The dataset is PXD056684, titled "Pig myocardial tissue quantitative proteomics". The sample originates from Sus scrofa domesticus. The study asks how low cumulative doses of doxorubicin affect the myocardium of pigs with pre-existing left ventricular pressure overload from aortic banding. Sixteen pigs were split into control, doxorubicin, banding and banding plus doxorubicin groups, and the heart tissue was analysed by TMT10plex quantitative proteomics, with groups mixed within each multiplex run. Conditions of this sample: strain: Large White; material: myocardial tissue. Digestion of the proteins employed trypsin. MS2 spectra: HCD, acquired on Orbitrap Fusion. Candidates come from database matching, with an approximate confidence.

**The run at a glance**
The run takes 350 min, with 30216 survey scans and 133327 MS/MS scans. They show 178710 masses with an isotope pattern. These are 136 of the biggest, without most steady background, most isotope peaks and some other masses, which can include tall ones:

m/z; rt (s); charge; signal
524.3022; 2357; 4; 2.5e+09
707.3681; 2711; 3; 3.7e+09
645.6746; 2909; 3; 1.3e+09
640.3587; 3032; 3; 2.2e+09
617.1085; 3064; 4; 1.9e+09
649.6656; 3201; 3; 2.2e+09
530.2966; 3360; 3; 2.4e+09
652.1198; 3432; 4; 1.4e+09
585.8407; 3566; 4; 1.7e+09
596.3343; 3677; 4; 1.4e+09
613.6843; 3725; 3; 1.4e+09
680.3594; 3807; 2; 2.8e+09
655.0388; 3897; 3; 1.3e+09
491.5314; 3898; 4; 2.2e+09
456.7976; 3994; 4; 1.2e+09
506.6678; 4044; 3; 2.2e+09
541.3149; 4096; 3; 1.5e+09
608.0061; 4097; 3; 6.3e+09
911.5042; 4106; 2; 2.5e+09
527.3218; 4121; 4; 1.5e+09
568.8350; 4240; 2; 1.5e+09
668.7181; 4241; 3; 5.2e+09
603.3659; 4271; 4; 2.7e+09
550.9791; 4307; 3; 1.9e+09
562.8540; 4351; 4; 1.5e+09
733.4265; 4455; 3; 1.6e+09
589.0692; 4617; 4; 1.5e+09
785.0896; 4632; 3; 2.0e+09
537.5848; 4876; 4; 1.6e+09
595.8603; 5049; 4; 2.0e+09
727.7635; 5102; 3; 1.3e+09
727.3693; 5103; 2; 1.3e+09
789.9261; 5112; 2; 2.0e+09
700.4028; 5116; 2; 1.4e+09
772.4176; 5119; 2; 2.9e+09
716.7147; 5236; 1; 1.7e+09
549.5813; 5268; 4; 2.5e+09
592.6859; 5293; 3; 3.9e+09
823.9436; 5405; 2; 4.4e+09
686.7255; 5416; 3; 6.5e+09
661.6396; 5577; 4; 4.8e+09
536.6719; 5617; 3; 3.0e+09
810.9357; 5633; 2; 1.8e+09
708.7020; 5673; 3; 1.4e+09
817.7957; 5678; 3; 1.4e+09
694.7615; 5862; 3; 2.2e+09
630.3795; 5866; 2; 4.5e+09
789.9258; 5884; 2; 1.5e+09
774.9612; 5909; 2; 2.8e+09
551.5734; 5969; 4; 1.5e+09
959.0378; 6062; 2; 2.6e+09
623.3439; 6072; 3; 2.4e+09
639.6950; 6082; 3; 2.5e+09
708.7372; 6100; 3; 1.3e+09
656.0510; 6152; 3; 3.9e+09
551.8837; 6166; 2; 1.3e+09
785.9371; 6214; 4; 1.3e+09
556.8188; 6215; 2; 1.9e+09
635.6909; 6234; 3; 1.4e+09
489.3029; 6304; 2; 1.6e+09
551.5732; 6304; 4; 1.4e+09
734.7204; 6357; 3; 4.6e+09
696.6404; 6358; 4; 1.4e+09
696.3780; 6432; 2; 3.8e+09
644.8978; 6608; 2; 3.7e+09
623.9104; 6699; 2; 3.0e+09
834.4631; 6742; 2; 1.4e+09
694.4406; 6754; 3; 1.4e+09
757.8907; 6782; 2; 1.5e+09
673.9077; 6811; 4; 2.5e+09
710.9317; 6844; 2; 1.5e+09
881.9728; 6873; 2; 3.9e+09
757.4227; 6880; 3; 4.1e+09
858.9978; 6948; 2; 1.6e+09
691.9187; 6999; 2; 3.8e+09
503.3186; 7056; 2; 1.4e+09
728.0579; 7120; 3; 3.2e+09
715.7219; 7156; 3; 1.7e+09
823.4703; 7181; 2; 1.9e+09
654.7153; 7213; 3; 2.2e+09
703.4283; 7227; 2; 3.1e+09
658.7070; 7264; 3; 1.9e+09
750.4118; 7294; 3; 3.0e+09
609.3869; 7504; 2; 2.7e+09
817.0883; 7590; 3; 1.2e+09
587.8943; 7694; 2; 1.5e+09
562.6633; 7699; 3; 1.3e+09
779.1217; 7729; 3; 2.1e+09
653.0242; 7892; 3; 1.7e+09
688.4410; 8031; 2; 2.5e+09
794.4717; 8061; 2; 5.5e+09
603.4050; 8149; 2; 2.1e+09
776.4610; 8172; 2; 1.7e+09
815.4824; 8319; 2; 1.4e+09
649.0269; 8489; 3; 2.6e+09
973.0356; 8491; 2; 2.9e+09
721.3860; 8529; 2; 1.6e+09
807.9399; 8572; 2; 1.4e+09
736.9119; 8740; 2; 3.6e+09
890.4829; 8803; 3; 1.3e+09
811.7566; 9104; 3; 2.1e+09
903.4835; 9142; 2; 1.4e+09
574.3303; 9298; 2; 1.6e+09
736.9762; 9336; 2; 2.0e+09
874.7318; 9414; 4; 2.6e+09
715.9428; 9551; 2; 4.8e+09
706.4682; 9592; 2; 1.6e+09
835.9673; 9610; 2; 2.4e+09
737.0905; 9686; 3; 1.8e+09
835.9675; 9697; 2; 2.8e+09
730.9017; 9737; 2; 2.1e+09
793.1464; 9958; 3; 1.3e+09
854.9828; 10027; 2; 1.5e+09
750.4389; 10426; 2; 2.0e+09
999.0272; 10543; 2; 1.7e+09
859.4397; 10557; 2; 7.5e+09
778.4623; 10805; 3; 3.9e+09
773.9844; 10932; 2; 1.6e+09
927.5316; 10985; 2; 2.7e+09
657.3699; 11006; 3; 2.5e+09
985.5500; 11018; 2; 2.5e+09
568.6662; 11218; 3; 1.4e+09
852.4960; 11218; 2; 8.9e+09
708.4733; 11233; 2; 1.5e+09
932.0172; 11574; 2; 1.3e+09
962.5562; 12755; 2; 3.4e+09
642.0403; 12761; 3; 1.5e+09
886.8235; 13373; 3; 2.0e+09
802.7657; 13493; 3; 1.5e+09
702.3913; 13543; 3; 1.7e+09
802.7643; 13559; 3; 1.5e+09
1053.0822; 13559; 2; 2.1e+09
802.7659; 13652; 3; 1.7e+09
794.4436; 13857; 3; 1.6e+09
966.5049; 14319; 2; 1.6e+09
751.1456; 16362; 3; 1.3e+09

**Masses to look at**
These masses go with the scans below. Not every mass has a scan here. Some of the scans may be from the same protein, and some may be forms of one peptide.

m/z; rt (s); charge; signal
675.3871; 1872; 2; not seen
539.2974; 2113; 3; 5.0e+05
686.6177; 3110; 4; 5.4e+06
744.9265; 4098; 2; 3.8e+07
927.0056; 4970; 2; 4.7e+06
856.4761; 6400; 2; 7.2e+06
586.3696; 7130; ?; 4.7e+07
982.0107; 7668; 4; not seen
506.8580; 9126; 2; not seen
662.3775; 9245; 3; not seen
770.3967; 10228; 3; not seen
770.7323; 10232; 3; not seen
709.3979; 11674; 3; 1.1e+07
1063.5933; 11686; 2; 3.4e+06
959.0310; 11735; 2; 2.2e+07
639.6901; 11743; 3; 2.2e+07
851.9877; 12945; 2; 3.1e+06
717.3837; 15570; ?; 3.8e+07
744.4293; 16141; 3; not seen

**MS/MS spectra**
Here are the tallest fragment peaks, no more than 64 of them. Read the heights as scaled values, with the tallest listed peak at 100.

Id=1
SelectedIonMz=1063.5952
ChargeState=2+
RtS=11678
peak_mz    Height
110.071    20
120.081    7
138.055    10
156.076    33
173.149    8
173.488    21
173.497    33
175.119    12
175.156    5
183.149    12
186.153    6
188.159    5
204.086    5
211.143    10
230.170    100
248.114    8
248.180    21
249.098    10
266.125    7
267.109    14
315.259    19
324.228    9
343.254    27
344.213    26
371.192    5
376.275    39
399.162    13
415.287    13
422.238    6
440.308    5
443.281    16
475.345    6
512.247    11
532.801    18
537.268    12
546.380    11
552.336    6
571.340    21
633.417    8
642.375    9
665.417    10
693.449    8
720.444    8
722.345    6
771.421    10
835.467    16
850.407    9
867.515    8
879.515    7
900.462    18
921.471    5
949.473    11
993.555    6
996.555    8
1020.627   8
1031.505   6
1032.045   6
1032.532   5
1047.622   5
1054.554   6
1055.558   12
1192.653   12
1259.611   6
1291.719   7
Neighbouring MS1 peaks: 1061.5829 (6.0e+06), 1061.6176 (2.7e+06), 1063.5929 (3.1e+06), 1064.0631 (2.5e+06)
Peptide call: [TMT6plex]-LPPQVDNAQVPLILDQH
ID confidence: very strong
Source protein: Sarcoglycan alpha (A0A8D2C9E5)
Fragment assignments:
m/z 156.076: y1
m/z 399.162: y3
m/z 512.247: y4
m/z 835.467: y7
m/z 343.254: b1
m/z 440.308: b2
m/z 665.417: b4
m/z 879.515: b6
m/z 993.555: b7
m/z 1192.653: b9
m/z 1291.719: b10
m/z 266.125: y2-H2O
m/z 267.109: y2-NH3
m/z 315.259: a1
m/z 324.228: int PLI
m/z 422.238: int PPQV
m/z 537.268: int PPQVD
m/z 552.336: int PLILD
m/z 110.071: H immonium
m/z 230.170: tag ion
Likely interfering peptide: [TMT6plex]-NVQAEEMVEFSSGLK[TMT6plex] (2+, m/z 1063.56): y1 376.275, b2 443.281, y3 546.380, b3 571.340, y4 633.417, b4 642.375, y5 720.444, b5 771.421, y6 867.515, b6 900.462, y7 996.555, b7 1031.505, b9 1259.611

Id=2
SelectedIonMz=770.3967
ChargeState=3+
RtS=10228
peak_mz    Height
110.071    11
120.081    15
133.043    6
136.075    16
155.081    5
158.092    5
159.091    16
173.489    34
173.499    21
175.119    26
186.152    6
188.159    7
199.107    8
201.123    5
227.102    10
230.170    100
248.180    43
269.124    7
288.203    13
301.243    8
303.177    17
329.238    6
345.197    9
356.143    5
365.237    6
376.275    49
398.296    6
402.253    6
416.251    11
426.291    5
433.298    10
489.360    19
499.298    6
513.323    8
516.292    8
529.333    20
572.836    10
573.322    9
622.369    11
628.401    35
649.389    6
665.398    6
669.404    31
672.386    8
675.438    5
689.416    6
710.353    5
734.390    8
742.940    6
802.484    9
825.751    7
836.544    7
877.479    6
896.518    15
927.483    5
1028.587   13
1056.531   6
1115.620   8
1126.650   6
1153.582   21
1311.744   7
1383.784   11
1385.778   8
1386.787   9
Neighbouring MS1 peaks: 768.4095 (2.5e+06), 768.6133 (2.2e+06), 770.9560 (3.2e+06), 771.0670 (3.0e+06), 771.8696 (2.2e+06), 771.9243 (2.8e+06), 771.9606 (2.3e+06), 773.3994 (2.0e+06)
Peptide call: [TMT6plex]-WIVPGGGMEPEEEPGVAAVR
ID confidence: strong
Source protein: Small ribosomal subunit protein eS10 (NUDT3, A0A4X1T6X9)
Fragment assignments:
m/z 175.119: y1
m/z 669.404: y7
m/z 927.483: y9
m/z 1056.531: y10
m/z 1153.582: y11
m/z 416.251: b1
m/z 529.333: b2
m/z 628.401: b3
m/z 896.518: b7
m/z 158.092: y1-NH3
m/z 269.124: int PGGG
m/z 356.143: int EPE
m/z 159.091: W immonium
m/z 230.170: tag ion

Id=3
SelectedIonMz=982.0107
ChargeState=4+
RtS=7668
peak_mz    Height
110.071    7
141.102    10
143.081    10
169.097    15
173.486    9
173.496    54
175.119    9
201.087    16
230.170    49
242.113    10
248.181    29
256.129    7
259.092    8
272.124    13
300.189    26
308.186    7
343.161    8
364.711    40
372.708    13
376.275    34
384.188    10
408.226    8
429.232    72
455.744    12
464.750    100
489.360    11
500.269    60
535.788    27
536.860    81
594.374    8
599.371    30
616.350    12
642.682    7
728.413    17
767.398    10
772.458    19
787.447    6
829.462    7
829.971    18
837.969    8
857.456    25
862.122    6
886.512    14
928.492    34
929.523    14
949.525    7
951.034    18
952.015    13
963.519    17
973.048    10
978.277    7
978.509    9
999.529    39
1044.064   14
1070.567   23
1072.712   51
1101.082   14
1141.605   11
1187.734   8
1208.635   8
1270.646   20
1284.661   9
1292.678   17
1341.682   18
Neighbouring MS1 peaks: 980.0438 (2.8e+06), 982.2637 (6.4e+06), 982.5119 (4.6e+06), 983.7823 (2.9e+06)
Peptide call: [Acetyl]-AQK[TMT6plex]EEAAAAEAPASQNGEELDNLEDPEK[TMT6plex]LK[TMT6plex]
ID confidence: very strong
Source protein: mRNA(cytosine(6666)) deaminase (APOBEC2, A0A8D0XF77)
Fragment assignments:
m/z 376.275: y1
m/z 489.360: y2
m/z 1072.712: y5
m/z 536.860: y5²⁺
m/z 1187.734: y6
m/z 594.374: y6²⁺
m/z 772.458: y9²⁺
m/z 829.971: y10²⁺
m/z 886.512: y11²⁺
m/z 951.034: y12²⁺
m/z 1044.064: y14²⁺
m/z 1101.082: y15²⁺
m/z 1208.635: y17²⁺
m/z 1292.678: y19²⁺
m/z 862.122: y19³⁺
m/z 242.113: b2
m/z 599.371: b3
m/z 300.189: b3²⁺
m/z 728.413: b4
m/z 364.711: b4²⁺
m/z 857.456: b5
m/z 429.232: b5²⁺
m/z 928.492: b6
m/z 464.750: b6²⁺
m/z 999.529: b7
m/z 500.269: b7²⁺
m/z 1070.567: b8
m/z 535.788: b8²⁺
m/z 1141.605: b9
m/z 1270.646: b10
m/z 1341.682: b11
m/z 455.744: b6-H2O²⁺
m/z 829.462: a5
m/z 141.102: int AP-CO
m/z 143.081: int AA
m/z 169.097: int AP
m/z 201.087: int EA
m/z 256.129: int PAS
m/z 259.092: int EE
m/z 272.124: int EAA
m/z 343.161: int LDN
m/z 384.188: int PASQ
m/z 616.350: int K[TMT6plex]EE
m/z 230.170: tag ion

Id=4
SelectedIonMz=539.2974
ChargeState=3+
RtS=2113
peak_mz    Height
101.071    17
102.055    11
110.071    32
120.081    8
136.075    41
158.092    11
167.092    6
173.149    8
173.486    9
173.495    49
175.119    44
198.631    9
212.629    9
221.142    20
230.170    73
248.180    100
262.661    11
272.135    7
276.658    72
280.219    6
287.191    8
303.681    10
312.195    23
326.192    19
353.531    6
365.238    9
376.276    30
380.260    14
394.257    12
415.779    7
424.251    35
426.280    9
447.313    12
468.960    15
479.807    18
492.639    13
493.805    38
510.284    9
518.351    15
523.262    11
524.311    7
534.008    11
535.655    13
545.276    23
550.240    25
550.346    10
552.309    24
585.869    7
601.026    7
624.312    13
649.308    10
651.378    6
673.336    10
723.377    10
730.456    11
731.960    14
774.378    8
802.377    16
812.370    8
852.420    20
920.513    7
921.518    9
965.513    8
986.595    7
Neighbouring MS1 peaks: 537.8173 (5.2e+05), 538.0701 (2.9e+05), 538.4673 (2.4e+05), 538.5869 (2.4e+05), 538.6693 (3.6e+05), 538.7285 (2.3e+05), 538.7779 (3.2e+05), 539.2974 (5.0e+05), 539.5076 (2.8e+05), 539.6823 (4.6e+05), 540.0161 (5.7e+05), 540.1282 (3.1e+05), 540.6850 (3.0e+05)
Peptide call: [TMT6plex]-GHQVIEVTAYNR
ID confidence: very strong
Source protein: Sarcoglycan alpha (A0A8D2C9E5)
Fragment assignments:
m/z 175.119: y1
m/z 523.262: y4
m/z 624.312: y5
m/z 723.377: y6
m/z 852.420: y7
m/z 965.513: y8
m/z 287.191: b1
m/z 424.251: b2
m/z 212.629: b2²⁺
m/z 552.309: b3
m/z 276.658: b3²⁺
m/z 651.378: b4
m/z 326.192: b4²⁺
m/z 158.092: y1-NH3
m/z 272.135: y2-NH3
m/z 524.311: a3
m/z 101.071: Q immonium
m/z 102.055: E immonium
m/z 110.071: H immonium
m/z 136.075: Y immonium
m/z 230.170: tag ion

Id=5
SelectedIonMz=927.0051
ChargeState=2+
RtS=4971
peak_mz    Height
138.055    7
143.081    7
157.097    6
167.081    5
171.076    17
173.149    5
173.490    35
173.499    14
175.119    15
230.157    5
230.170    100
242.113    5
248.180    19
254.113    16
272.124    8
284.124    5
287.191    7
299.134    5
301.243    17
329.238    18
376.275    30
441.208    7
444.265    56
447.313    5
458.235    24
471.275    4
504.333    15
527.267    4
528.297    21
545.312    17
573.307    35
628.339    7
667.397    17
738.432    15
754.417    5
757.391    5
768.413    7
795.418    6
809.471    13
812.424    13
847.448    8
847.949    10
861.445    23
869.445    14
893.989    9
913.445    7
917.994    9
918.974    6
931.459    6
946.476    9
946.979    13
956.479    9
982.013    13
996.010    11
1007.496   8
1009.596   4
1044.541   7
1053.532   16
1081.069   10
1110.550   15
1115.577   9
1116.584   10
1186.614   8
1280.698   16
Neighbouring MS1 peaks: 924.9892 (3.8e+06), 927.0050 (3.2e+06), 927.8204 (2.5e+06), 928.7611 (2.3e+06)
Peptide call: [TMT6plex]-VDEPSSSLAAYQK[TMT6plex]
ID confidence: very strong
Source protein: Ankyrin 3 (A0A8D0NUY2)
Fragment assignments:
m/z 376.275: y1
m/z 504.333: y2
m/z 667.397: y3
m/z 738.432: y4
m/z 809.471: y5
m/z 1280.698: y10
m/z 329.238: b1
m/z 444.265: b2
m/z 573.307: b3
m/z 757.391: b5
m/z 931.459: b7
m/z 1044.541: b8
m/z 1115.577: b9
m/z 1186.614: b10
m/z 913.445: b7-H2O
m/z 301.243: a1
m/z 545.312: a3
m/z 917.994: prec-H2O²⁺
m/z 254.113: int PSS-H2O
m/z 272.124: int PSS
m/z 230.170: tag ion
m/z 1116.584: b9 13C

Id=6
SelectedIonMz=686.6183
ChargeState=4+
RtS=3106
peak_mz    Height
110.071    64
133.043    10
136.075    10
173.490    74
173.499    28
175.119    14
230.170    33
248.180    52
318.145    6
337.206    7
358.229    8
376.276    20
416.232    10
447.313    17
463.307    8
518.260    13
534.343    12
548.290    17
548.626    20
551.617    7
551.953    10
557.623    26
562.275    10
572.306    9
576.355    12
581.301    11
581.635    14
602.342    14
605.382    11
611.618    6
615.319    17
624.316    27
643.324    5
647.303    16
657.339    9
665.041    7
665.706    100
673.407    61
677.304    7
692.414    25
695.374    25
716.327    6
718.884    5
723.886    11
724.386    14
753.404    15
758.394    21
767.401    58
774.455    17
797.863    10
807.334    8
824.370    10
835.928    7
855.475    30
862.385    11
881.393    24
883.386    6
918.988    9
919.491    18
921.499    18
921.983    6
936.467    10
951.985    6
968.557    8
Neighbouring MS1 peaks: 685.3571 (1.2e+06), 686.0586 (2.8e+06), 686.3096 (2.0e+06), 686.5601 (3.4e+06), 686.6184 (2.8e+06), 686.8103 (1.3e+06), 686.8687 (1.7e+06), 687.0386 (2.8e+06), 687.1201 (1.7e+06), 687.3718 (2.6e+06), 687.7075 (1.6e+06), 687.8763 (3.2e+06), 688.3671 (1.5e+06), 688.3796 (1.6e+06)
Peptide call: [TMT6plex]-GEPGK[TMT6plex]FEAN[Deamidated]GSHAEVTPEAK[TMT6plex]
ID confidence: strong
Source protein: Ankyrin 3 (A0A8D0NUY2)
Fragment assignments:
m/z 376.276: y1
m/z 447.313: y2
m/z 576.355: y3
m/z 673.407: y4
m/z 337.206: y4²⁺
m/z 774.455: y5
m/z 416.232: b2
m/z 602.342: b7²⁺
m/z 695.374: b9²⁺
m/z 723.886: b10²⁺
m/z 767.401: b11²⁺
m/z 835.928: b12²⁺
m/z 557.623: b12³⁺
m/z 581.301: b13³⁺
m/z 624.316: b14³⁺
m/z 657.339: b15³⁺
m/z 758.394: b11-H2O²⁺
m/z 110.071: H immonium
m/z 230.170: tag ion
m/z 581.635: b13³⁺ 13C
m/z 724.386: b10²⁺ 13C

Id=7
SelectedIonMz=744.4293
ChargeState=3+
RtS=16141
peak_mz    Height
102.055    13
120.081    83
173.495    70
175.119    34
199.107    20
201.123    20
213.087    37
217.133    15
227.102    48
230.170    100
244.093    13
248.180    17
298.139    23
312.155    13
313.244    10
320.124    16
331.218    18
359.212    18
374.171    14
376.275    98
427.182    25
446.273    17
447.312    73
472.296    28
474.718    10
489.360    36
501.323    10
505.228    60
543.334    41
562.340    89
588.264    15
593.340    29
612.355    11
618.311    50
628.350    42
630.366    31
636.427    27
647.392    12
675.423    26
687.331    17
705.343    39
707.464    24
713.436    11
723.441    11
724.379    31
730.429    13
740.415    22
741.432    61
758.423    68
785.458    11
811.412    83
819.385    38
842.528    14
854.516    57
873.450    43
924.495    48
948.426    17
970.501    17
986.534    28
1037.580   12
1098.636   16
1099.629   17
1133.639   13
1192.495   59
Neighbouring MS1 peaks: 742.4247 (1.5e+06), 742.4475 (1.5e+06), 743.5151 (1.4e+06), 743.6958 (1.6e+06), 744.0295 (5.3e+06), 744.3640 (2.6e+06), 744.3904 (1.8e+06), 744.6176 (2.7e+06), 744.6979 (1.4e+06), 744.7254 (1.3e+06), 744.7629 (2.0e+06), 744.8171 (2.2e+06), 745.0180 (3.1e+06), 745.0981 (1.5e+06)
Peptide call: [TMT6plex]-TPEALLPFPEAEAFLK[TMT6plex]
ID confidence: very strong
Source protein: MAP7 domain containing 1 (MAP7D1, F1SV46)
Fragment assignments:
m/z 376.275: y1
m/z 489.360: y2
m/z 636.427: y3
m/z 707.464: y4
m/z 1133.639: y8
m/z 331.218: b1
m/z 628.350: b4
m/z 741.432: b5
m/z 854.516: b6
m/z 1098.636: b8
m/z 713.436: a5
m/z 298.139: int PEA
m/z 374.171: int FPE
m/z 427.182: int PEAE
m/z 102.055: E immonium
m/z 120.081: F immonium
m/z 230.170: tag ion
Likely interfering peptide: [TMT6plex]-C[Carbamidomethyl]DLSNEEDILSMFSAIR (3+, m/z 743.70): y1 175.119, y4 446.273, b2 505.228, y5 593.340, b3 618.311, b4 705.343, y6 724.379, y7 811.412, b5 819.385, y8 924.495, b6 948.426, y9 1037.580, b8 1192.495

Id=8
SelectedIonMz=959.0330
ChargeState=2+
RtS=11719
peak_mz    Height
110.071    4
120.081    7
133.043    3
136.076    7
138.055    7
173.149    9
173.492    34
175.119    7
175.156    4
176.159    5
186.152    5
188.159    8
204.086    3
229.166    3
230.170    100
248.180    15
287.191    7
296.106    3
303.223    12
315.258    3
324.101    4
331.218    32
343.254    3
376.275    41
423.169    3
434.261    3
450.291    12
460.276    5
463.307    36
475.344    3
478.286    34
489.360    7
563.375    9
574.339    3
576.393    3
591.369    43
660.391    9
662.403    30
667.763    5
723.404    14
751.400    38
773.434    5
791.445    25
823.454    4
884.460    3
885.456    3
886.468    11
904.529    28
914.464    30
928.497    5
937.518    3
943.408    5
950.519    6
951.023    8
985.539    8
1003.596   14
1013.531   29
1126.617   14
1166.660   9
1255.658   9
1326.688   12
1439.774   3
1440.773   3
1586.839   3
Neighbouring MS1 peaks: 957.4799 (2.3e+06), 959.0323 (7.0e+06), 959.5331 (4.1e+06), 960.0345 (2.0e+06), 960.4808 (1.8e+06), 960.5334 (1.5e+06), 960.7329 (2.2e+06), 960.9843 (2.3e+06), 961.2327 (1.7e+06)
Peptide call: [TMT6plex]-TFLC[Carbamidomethyl]YVIEAQSK[TMT6plex]
ID confidence: very strong
Source protein: mRNA(cytosine(6666)) deaminase (APOBEC2, A0A8D0XF77)
Fragment assignments:
m/z 376.275: y1
m/z 463.307: y2
m/z 662.403: y4
m/z 791.445: y5
m/z 904.529: y6
m/z 1003.596: y7
m/z 1166.660: y8
m/z 1439.774: y10
m/z 1586.839: y11
m/z 331.218: b1
m/z 478.286: b2
m/z 591.369: b3
m/z 751.400: b4
m/z 914.464: b5
m/z 1013.531: b6
m/z 1126.617: b7
m/z 1255.658: b8
m/z 1326.688: b9
m/z 574.339: y3-NH3
m/z 773.434: y5-H2O
m/z 460.276: b2-H2O
m/z 303.223: a1
m/z 450.291: a2
m/z 563.375: a3
m/z 723.404: a4
m/z 886.468: a5
m/z 985.539: a6
m/z 950.519: prec-NH3²⁺
m/z 296.106: int C[Carbamidomethyl]Y-CO
m/z 324.101: int C[Carbamidomethyl]Y
m/z 423.169: int C[Carbamidomethyl]YV
m/z 120.081: F immonium
m/z 133.043: C(cam) immonium
m/z 136.076: Y immonium
m/z 230.170: tag ion
m/z 951.023: prec-NH3²⁺ 13C
m/z 1440.773: y10 13C

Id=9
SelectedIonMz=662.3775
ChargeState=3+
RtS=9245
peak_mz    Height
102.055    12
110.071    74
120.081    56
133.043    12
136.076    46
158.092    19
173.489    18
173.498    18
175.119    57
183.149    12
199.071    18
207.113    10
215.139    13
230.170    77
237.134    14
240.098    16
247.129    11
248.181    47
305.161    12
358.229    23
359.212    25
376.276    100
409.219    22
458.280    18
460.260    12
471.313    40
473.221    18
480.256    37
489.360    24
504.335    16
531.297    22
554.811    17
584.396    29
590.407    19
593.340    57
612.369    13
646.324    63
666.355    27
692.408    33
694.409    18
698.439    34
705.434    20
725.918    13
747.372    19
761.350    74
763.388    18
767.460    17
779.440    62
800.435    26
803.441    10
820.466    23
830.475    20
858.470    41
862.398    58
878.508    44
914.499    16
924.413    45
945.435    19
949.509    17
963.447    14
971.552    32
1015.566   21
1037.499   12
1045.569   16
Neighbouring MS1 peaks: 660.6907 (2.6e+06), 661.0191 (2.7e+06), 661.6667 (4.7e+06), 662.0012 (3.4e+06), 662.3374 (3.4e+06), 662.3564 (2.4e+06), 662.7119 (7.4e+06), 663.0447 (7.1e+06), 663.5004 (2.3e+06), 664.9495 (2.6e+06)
Peptide call: [TMT6plex]-EVPRPLSTLPMFNVR
ID confidence: strong
Source protein: Sarcoglycan alpha (A0A8D2C9E5)
Fragment assignments:
m/z 175.119: y1
m/z 763.388: y6
m/z 359.212: b1
m/z 458.280: b2
m/z 725.918: b11²⁺
m/z 158.092: y1-NH3
m/z 480.256: y8-H2O²⁺
m/z 694.409: b4-NH3
m/z 102.055: E immonium
m/z 120.081: F immonium
m/z 230.170: tag ion
Likely interfering peptide: [TMT6plex]-ETADTDTAEQVIASFR (3+, m/z 661.67): y3 409.219, b2 460.260, b3 531.297, y5 593.340, b4 646.324, y6 692.408, b5 747.372, y7 820.466, b6 862.398, y8 949.509, b7 963.447

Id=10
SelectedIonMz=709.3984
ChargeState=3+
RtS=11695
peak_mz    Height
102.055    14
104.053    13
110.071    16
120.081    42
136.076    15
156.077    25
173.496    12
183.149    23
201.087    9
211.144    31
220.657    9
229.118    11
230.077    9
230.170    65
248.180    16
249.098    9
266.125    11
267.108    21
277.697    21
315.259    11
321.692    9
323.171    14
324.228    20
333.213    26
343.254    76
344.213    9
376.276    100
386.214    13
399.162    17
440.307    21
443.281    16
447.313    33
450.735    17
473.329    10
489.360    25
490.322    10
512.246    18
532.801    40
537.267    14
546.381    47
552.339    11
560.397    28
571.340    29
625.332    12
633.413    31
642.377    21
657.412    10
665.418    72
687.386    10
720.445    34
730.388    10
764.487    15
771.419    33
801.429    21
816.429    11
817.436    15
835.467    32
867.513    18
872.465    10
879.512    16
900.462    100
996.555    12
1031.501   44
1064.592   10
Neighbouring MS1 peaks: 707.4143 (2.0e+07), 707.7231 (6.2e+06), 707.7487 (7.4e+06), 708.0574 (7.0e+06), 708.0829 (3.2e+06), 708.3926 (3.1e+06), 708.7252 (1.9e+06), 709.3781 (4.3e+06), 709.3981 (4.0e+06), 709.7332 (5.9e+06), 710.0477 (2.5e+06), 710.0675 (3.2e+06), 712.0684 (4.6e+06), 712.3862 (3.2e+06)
The same neutral mass as scan 1, at another charge and at about the same time. The peaks in common include scan 1's b1, b2, b4, b6, y1, y3, y4 and y7.
Peptide call: [TMT6plex]-LPPQVDNAQVPLILDQH
ID confidence: very strong
Source protein: Sarcoglycan alpha (A0A8D2C9E5)
Fragment assignments:
m/z 156.077: y1
m/z 399.162: y3
m/z 512.246: y4
m/z 625.332: y5
m/z 835.467: y7
m/z 343.254: b1
m/z 440.307: b2
m/z 665.418: b4
m/z 764.487: b5
m/z 879.512: b6
m/z 1064.592: b8
m/z 266.125: y2-H2O
m/z 267.108: y2-NH3
m/z 315.259: a1
m/z 323.171: int PPQ
m/z 324.228: int PLI
m/z 537.267: int PPQVD
m/z 552.339: int PLILD
m/z 110.071: H immonium
m/z 230.170: tag ion
Likely interfering peptide: [TMT6plex]-NVQAEEMVEFSSGLK[TMT6plex] (3+, m/z 709.38): y1 376.276, b2 443.281, y2 489.360, y3 546.381, b3 571.340, y4 633.413, b4 642.377, y5 720.445, b5 771.419, y6 867.513, b6 900.462, y7 996.555, b7 1031.501

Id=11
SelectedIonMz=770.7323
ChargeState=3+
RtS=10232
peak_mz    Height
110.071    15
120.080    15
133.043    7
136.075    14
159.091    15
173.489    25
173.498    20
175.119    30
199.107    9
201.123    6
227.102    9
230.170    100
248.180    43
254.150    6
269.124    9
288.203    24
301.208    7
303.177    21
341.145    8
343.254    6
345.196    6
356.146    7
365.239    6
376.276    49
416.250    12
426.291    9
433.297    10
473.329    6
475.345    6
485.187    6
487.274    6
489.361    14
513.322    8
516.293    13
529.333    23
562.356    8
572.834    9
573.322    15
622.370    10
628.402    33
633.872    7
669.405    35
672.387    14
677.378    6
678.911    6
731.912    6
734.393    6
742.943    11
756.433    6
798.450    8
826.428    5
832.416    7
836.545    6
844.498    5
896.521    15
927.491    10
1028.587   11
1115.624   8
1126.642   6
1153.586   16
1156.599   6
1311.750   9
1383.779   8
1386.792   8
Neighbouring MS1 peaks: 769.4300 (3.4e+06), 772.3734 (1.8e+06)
Peptide call: [TMT6plex]-WIVPGGGMEPEEEPGVAAVR at M+1
ID confidence: strong
Source protein: Small ribosomal subunit protein eS10 (NUDT3, A0A4X1T6X9)
Fragment assignments:
m/z 175.119: y1
m/z 669.405: y7
m/z 798.450: y8
m/z 927.491: y9
m/z 1153.586: y11
m/z 416.250: b1
m/z 529.333: b2
m/z 628.402: b3
m/z 896.521: b7
m/z 1156.599: b9
m/z 254.150: int VPG
m/z 269.124: int PGGG
m/z 356.146: int EPE
m/z 485.187: int EPEE
m/z 159.091: W immonium
m/z 230.170: tag ion

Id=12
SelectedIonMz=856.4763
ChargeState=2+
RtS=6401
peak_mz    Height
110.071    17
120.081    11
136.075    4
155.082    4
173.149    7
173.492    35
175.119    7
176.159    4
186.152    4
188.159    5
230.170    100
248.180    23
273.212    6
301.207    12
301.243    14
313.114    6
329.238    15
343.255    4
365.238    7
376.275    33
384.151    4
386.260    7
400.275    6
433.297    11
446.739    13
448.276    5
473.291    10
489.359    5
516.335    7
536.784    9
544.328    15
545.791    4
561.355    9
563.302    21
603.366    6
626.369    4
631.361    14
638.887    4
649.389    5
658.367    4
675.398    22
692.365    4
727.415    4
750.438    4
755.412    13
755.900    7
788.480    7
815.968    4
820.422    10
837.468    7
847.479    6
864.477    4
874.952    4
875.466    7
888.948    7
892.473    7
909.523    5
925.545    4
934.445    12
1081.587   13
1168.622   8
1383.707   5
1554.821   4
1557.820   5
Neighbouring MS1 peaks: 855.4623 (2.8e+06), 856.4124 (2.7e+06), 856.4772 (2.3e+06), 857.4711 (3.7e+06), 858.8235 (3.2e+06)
Peptide call: [TMT6plex]-VGSASPFSTC[Carbamidomethyl]LK[TMT6plex]
ID confidence: very strong
Source protein: Sarcoglycan alpha (A0A8D2C9E5)
Fragment assignments:
m/z 376.275: y1
m/z 489.359: y2
m/z 649.389: y3
m/z 750.438: y4
m/z 837.468: y5
m/z 1081.587: y7
m/z 1168.622: y8
m/z 1383.707: y11
m/z 692.365: y11²⁺
m/z 329.238: b1
m/z 386.260: b2
m/z 473.291: b3
m/z 544.328: b4
m/z 631.361: b5
m/z 301.243: a1
m/z 516.335: a4
m/z 603.366: a5
m/z 120.081: F immonium
m/z 230.170: tag ion

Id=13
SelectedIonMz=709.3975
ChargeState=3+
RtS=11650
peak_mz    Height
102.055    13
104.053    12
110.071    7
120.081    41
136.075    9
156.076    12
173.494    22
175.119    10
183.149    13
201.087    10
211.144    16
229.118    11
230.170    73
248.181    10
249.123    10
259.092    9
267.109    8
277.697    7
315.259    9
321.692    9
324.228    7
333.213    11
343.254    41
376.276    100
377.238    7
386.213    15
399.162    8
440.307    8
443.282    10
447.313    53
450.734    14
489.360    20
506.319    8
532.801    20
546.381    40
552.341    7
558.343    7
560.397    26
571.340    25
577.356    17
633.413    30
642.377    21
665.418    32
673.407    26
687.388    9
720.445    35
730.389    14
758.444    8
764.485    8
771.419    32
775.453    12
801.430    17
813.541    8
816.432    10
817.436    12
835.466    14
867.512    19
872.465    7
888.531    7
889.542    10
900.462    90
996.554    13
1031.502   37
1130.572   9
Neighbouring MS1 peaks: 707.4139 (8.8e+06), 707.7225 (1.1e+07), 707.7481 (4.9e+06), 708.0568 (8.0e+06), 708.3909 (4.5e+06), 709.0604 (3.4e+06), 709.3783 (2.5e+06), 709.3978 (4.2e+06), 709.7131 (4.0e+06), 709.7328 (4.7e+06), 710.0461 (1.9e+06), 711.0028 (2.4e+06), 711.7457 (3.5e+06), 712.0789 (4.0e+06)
Same precursor as scan 10. Recurring here: that scan's b1, b2, b4, b5, y1, y3 and y7.
Peptide call: [TMT6plex]-LPPQVDNAQVPLILDQH
ID confidence: strong
Source protein: Sarcoglycan alpha (A0A8D2C9E5)
Fragment assignments:
m/z 156.076: y1
m/z 399.162: y3
m/z 835.466: y7
m/z 343.254: b1
m/z 440.307: b2
m/z 665.418: b4
m/z 764.485: b5
m/z 267.109: y2-NH3
m/z 315.259: a1
m/z 110.071: H immonium
m/z 230.170: tag ion
Likely interfering peptide: [TMT6plex]-NVQAEEMVEFSSGLK[TMT6plex] (3+, m/z 709.38): y1 376.276, b2 443.282, y2 489.360, y3 546.381, b3 571.340, y4 633.413, b4 642.377, y5 720.445, b5 771.419, y6 867.512, b6 900.462, y7 996.554, b7 1031.502, b8 1130.572

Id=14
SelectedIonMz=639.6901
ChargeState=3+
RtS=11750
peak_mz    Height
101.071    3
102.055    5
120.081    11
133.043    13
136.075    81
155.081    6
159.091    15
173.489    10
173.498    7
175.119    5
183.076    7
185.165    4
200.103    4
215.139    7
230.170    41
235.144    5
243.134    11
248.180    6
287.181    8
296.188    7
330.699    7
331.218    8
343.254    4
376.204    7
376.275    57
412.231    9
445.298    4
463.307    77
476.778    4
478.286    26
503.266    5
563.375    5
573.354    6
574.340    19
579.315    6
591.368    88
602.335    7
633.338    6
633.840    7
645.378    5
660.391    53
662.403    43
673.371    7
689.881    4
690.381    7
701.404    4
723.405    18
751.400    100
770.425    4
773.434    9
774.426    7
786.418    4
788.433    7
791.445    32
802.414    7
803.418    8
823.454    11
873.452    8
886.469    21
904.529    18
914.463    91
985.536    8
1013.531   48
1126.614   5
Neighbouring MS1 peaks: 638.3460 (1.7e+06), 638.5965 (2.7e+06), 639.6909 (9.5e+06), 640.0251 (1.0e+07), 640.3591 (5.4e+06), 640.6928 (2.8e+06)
Same neutral mass as scan 8, in a different charge state. The peaks in common include scan 8's b5, b6, b7, y1, y2, y4, y5 and y6.
Peptide call: [TMT6plex]-TFLC[Carbamidomethyl]YVIEAQSK[TMT6plex]
ID confidence: very strong
Source protein: mRNA(cytosine(6666)) deaminase (APOBEC2, A0A8D0XF77)
Fragment assignments:
m/z 376.275: y1
m/z 463.307: y2
m/z 296.188: y3²⁺
m/z 662.403: y4
m/z 791.445: y5
m/z 904.529: y6
m/z 331.218: b1
m/z 478.286: b2
m/z 591.368: b3
m/z 751.400: b4
m/z 914.463: b5
m/z 1013.531: b6
m/z 1126.614: b7
m/z 445.298: y2-H2O
m/z 574.340: y3-NH3
m/z 287.181: y3-H2O²⁺
m/z 645.378: y4-NH3
m/z 773.434: y5-H2O
m/z 774.426: y5-NH3
m/z 573.354: b3-H2O
m/z 563.375: a3
m/z 723.405: a4
m/z 886.469: a5
m/z 985.536: a6
m/z 200.103: int AQ
m/z 215.139: int IE-CO
m/z 243.134: int IE
m/z 101.071: Q immonium
m/z 102.055: E immonium
m/z 120.081: F immonium
m/z 133.043: C(cam) immonium
m/z 136.075: Y immonium
m/z 230.170: tag ion

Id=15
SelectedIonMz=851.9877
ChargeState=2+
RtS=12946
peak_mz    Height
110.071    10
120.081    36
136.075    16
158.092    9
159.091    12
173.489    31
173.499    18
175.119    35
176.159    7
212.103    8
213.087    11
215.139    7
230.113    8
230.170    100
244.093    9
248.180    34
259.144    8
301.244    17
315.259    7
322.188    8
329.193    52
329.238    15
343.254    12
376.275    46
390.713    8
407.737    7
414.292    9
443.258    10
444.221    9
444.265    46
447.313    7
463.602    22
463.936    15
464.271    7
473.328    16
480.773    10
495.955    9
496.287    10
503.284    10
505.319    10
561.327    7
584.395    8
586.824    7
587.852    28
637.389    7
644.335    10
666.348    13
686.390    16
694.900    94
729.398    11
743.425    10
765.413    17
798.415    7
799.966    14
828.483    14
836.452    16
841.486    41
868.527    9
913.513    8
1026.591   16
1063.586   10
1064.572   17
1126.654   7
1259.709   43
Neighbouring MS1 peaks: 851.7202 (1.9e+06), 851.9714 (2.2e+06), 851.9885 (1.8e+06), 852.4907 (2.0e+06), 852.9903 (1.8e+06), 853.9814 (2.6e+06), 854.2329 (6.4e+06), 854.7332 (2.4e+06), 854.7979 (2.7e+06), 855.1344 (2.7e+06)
Peptide call: [TMT6plex]-VDPVSGGLSNLLFR
ID confidence: strong
Source protein: Ethanolamine kinase (CHKB, D2D0E0)
Fragment assignments:
m/z 175.119: y1
m/z 322.188: y2
m/z 1063.586: y10
m/z 1259.709: y12
m/z 329.238: b1
m/z 444.265: b2
m/z 158.092: y1-NH3
m/z 301.244: a1
m/z 120.081: F immonium
m/z 230.170: tag ion

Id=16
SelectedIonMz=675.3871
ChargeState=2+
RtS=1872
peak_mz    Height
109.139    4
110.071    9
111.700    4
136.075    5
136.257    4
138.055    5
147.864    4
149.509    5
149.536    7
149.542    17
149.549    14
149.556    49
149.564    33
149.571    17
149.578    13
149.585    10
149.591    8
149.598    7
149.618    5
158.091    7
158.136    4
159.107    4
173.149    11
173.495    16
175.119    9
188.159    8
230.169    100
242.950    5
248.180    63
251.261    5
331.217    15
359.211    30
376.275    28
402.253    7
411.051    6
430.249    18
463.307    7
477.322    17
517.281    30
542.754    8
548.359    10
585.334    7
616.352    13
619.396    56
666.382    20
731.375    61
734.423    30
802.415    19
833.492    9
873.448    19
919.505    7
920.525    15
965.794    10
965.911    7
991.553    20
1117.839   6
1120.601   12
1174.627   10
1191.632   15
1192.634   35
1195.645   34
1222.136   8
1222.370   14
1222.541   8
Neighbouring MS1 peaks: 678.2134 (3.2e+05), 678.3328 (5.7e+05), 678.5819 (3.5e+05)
Peptide call: [TMT6plex]-EASVDAATK[TMT6plex]
ID confidence: very strong
Source protein: Ankyrin 3 (A0A8D0NUY2)
Fragment assignments:
m/z 376.275: y1
m/z 477.322: y2
m/z 548.359: y3
m/z 619.396: y4
m/z 734.423: y5
m/z 833.492: y6
m/z 920.525: y7
m/z 991.553: y8
m/z 359.211: b1
m/z 430.249: b2
m/z 517.281: b3
m/z 616.352: b4
m/z 731.375: b5
m/z 802.415: b6
m/z 873.448: b7
m/z 331.217: a1
m/z 402.253: a2
m/z 666.382: prec-H2O²⁺
m/z 230.169: tag ion

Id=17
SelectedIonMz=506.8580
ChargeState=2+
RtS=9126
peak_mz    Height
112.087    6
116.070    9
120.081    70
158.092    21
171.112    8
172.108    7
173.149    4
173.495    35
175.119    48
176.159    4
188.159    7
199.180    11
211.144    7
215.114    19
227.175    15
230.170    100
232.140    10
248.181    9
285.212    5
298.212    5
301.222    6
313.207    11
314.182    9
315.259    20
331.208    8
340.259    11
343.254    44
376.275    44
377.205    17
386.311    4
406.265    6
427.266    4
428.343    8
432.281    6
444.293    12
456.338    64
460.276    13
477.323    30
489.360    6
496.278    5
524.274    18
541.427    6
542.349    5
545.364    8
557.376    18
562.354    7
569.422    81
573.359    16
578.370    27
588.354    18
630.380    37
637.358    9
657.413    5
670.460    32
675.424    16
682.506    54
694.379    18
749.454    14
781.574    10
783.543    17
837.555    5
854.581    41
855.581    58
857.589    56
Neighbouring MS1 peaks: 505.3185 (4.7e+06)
Peptide call: [TMT6plex]-LLILVGR
ID confidence: very strong
Source protein: mRNA(cytosine(6666)) deaminase (APOBEC2, A0A8D0XF77)
Fragment assignments:
m/z 175.119: y1
m/z 232.140: y2
m/z 331.208: y3
m/z 444.293: y4
m/z 557.376: y5
m/z 670.460: y6
m/z 343.254: b1
m/z 456.338: b2
m/z 569.422: b3
m/z 682.506: b4
m/z 781.574: b5
m/z 158.092: y1-NH3
m/z 215.114: y2-NH3
m/z 314.182: y3-NH3
m/z 427.266: y4-NH3
m/z 315.259: a1
m/z 428.343: a2
m/z 541.427: a3
m/z 340.259: int LIL
m/z 112.087: R-NH3 immonium
m/z 230.170: tag ion
Likely interfering peptide: [TMT6plex]-M[Oxidation]FLGFPTTK[TMT6plex] (3+, m/z 505.96): y1 376.275, y2 477.323, b2 524.274, y3 578.370, b3 637.358, y4 675.424, b4 694.379

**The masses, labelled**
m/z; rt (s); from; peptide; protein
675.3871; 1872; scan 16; [TMT6plex]-EASVDAATK[TMT6plex]; Ankyrin 3 (A0A8D0NUY2)
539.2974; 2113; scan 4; [TMT6plex]-GHQVIEVTAYNR; Sarcoglycan alpha (A0A8D2C9E5)
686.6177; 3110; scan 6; [TMT6plex]-GEPGK[TMT6plex]FEAN[Deamidated]GSHAEVTPEAK[TMT6plex]; Ankyrin 3 (A0A8D0NUY2)
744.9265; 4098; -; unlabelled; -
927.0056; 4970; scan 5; [TMT6plex]-VDEPSSSLAAYQK[TMT6plex]; Ankyrin 3 (A0A8D0NUY2)
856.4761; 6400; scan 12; [TMT6plex]-VGSASPFSTC[Carbamidomethyl]LK[TMT6plex]; Sarcoglycan alpha (A0A8D2C9E5)
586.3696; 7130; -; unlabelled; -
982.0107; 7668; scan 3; [Acetyl]-AQK[TMT6plex]EEAAAAEAPASQNGEELDNLEDPEK[TMT6plex]LK[TMT6plex]; APOBEC2
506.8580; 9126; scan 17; [TMT6plex]-LLILVGR; APOBEC2
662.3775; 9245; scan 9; [TMT6plex]-EVPRPLSTLPMFNVR; Sarcoglycan alpha (A0A8D2C9E5)
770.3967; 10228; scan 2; [TMT6plex]-WIVPGGGMEPEEEPGVAAVR; NUDT3
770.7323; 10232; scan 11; [TMT6plex]-WIVPGGGMEPEEEPGVAAVR at M+1; NUDT3
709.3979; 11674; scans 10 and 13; [TMT6plex]-LPPQVDNAQVPLILDQH; Sarcoglycan alpha (A0A8D2C9E5)
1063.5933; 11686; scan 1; [TMT6plex]-LPPQVDNAQVPLILDQH; Sarcoglycan alpha (A0A8D2C9E5)
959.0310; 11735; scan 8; [TMT6plex]-TFLC[Carbamidomethyl]YVIEAQSK[TMT6plex]; APOBEC2
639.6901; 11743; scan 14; [TMT6plex]-TFLC[Carbamidomethyl]YVIEAQSK[TMT6plex]; APOBEC2
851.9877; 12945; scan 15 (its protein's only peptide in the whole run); [TMT6plex]-VDPVSGGLSNLLFR; CHKB (rests on one peptide)
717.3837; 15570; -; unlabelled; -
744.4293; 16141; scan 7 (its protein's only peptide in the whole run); [TMT6plex]-TPEALLPFPEAEAFLK[TMT6plex]; MAP7D1 (rests on one peptide)

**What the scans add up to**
- Scans 1, 4, 9, 10, 12 and 13: 4 peptides of Sarcoglycan alpha (A0A8D2C9E5). These scans cover residues 99-110, 200-211, 352-366 and 371-387 of its 387 residues.
- Scans 3, 8, 14 and 17: 3 peptides of mRNA(cytosine(6666)) deaminase (APOBEC2, A0A8D0XF77). These scans cover residues 2-31, 68-79 and 147-153 of its 224 residues.
- Scans 5, 6 and 16: 3 peptides of Ankyrin 3 (A0A8D0NUY2). These scans cover residues 97-105, 4346-4365 and 4396-4408 of its 4480 residues.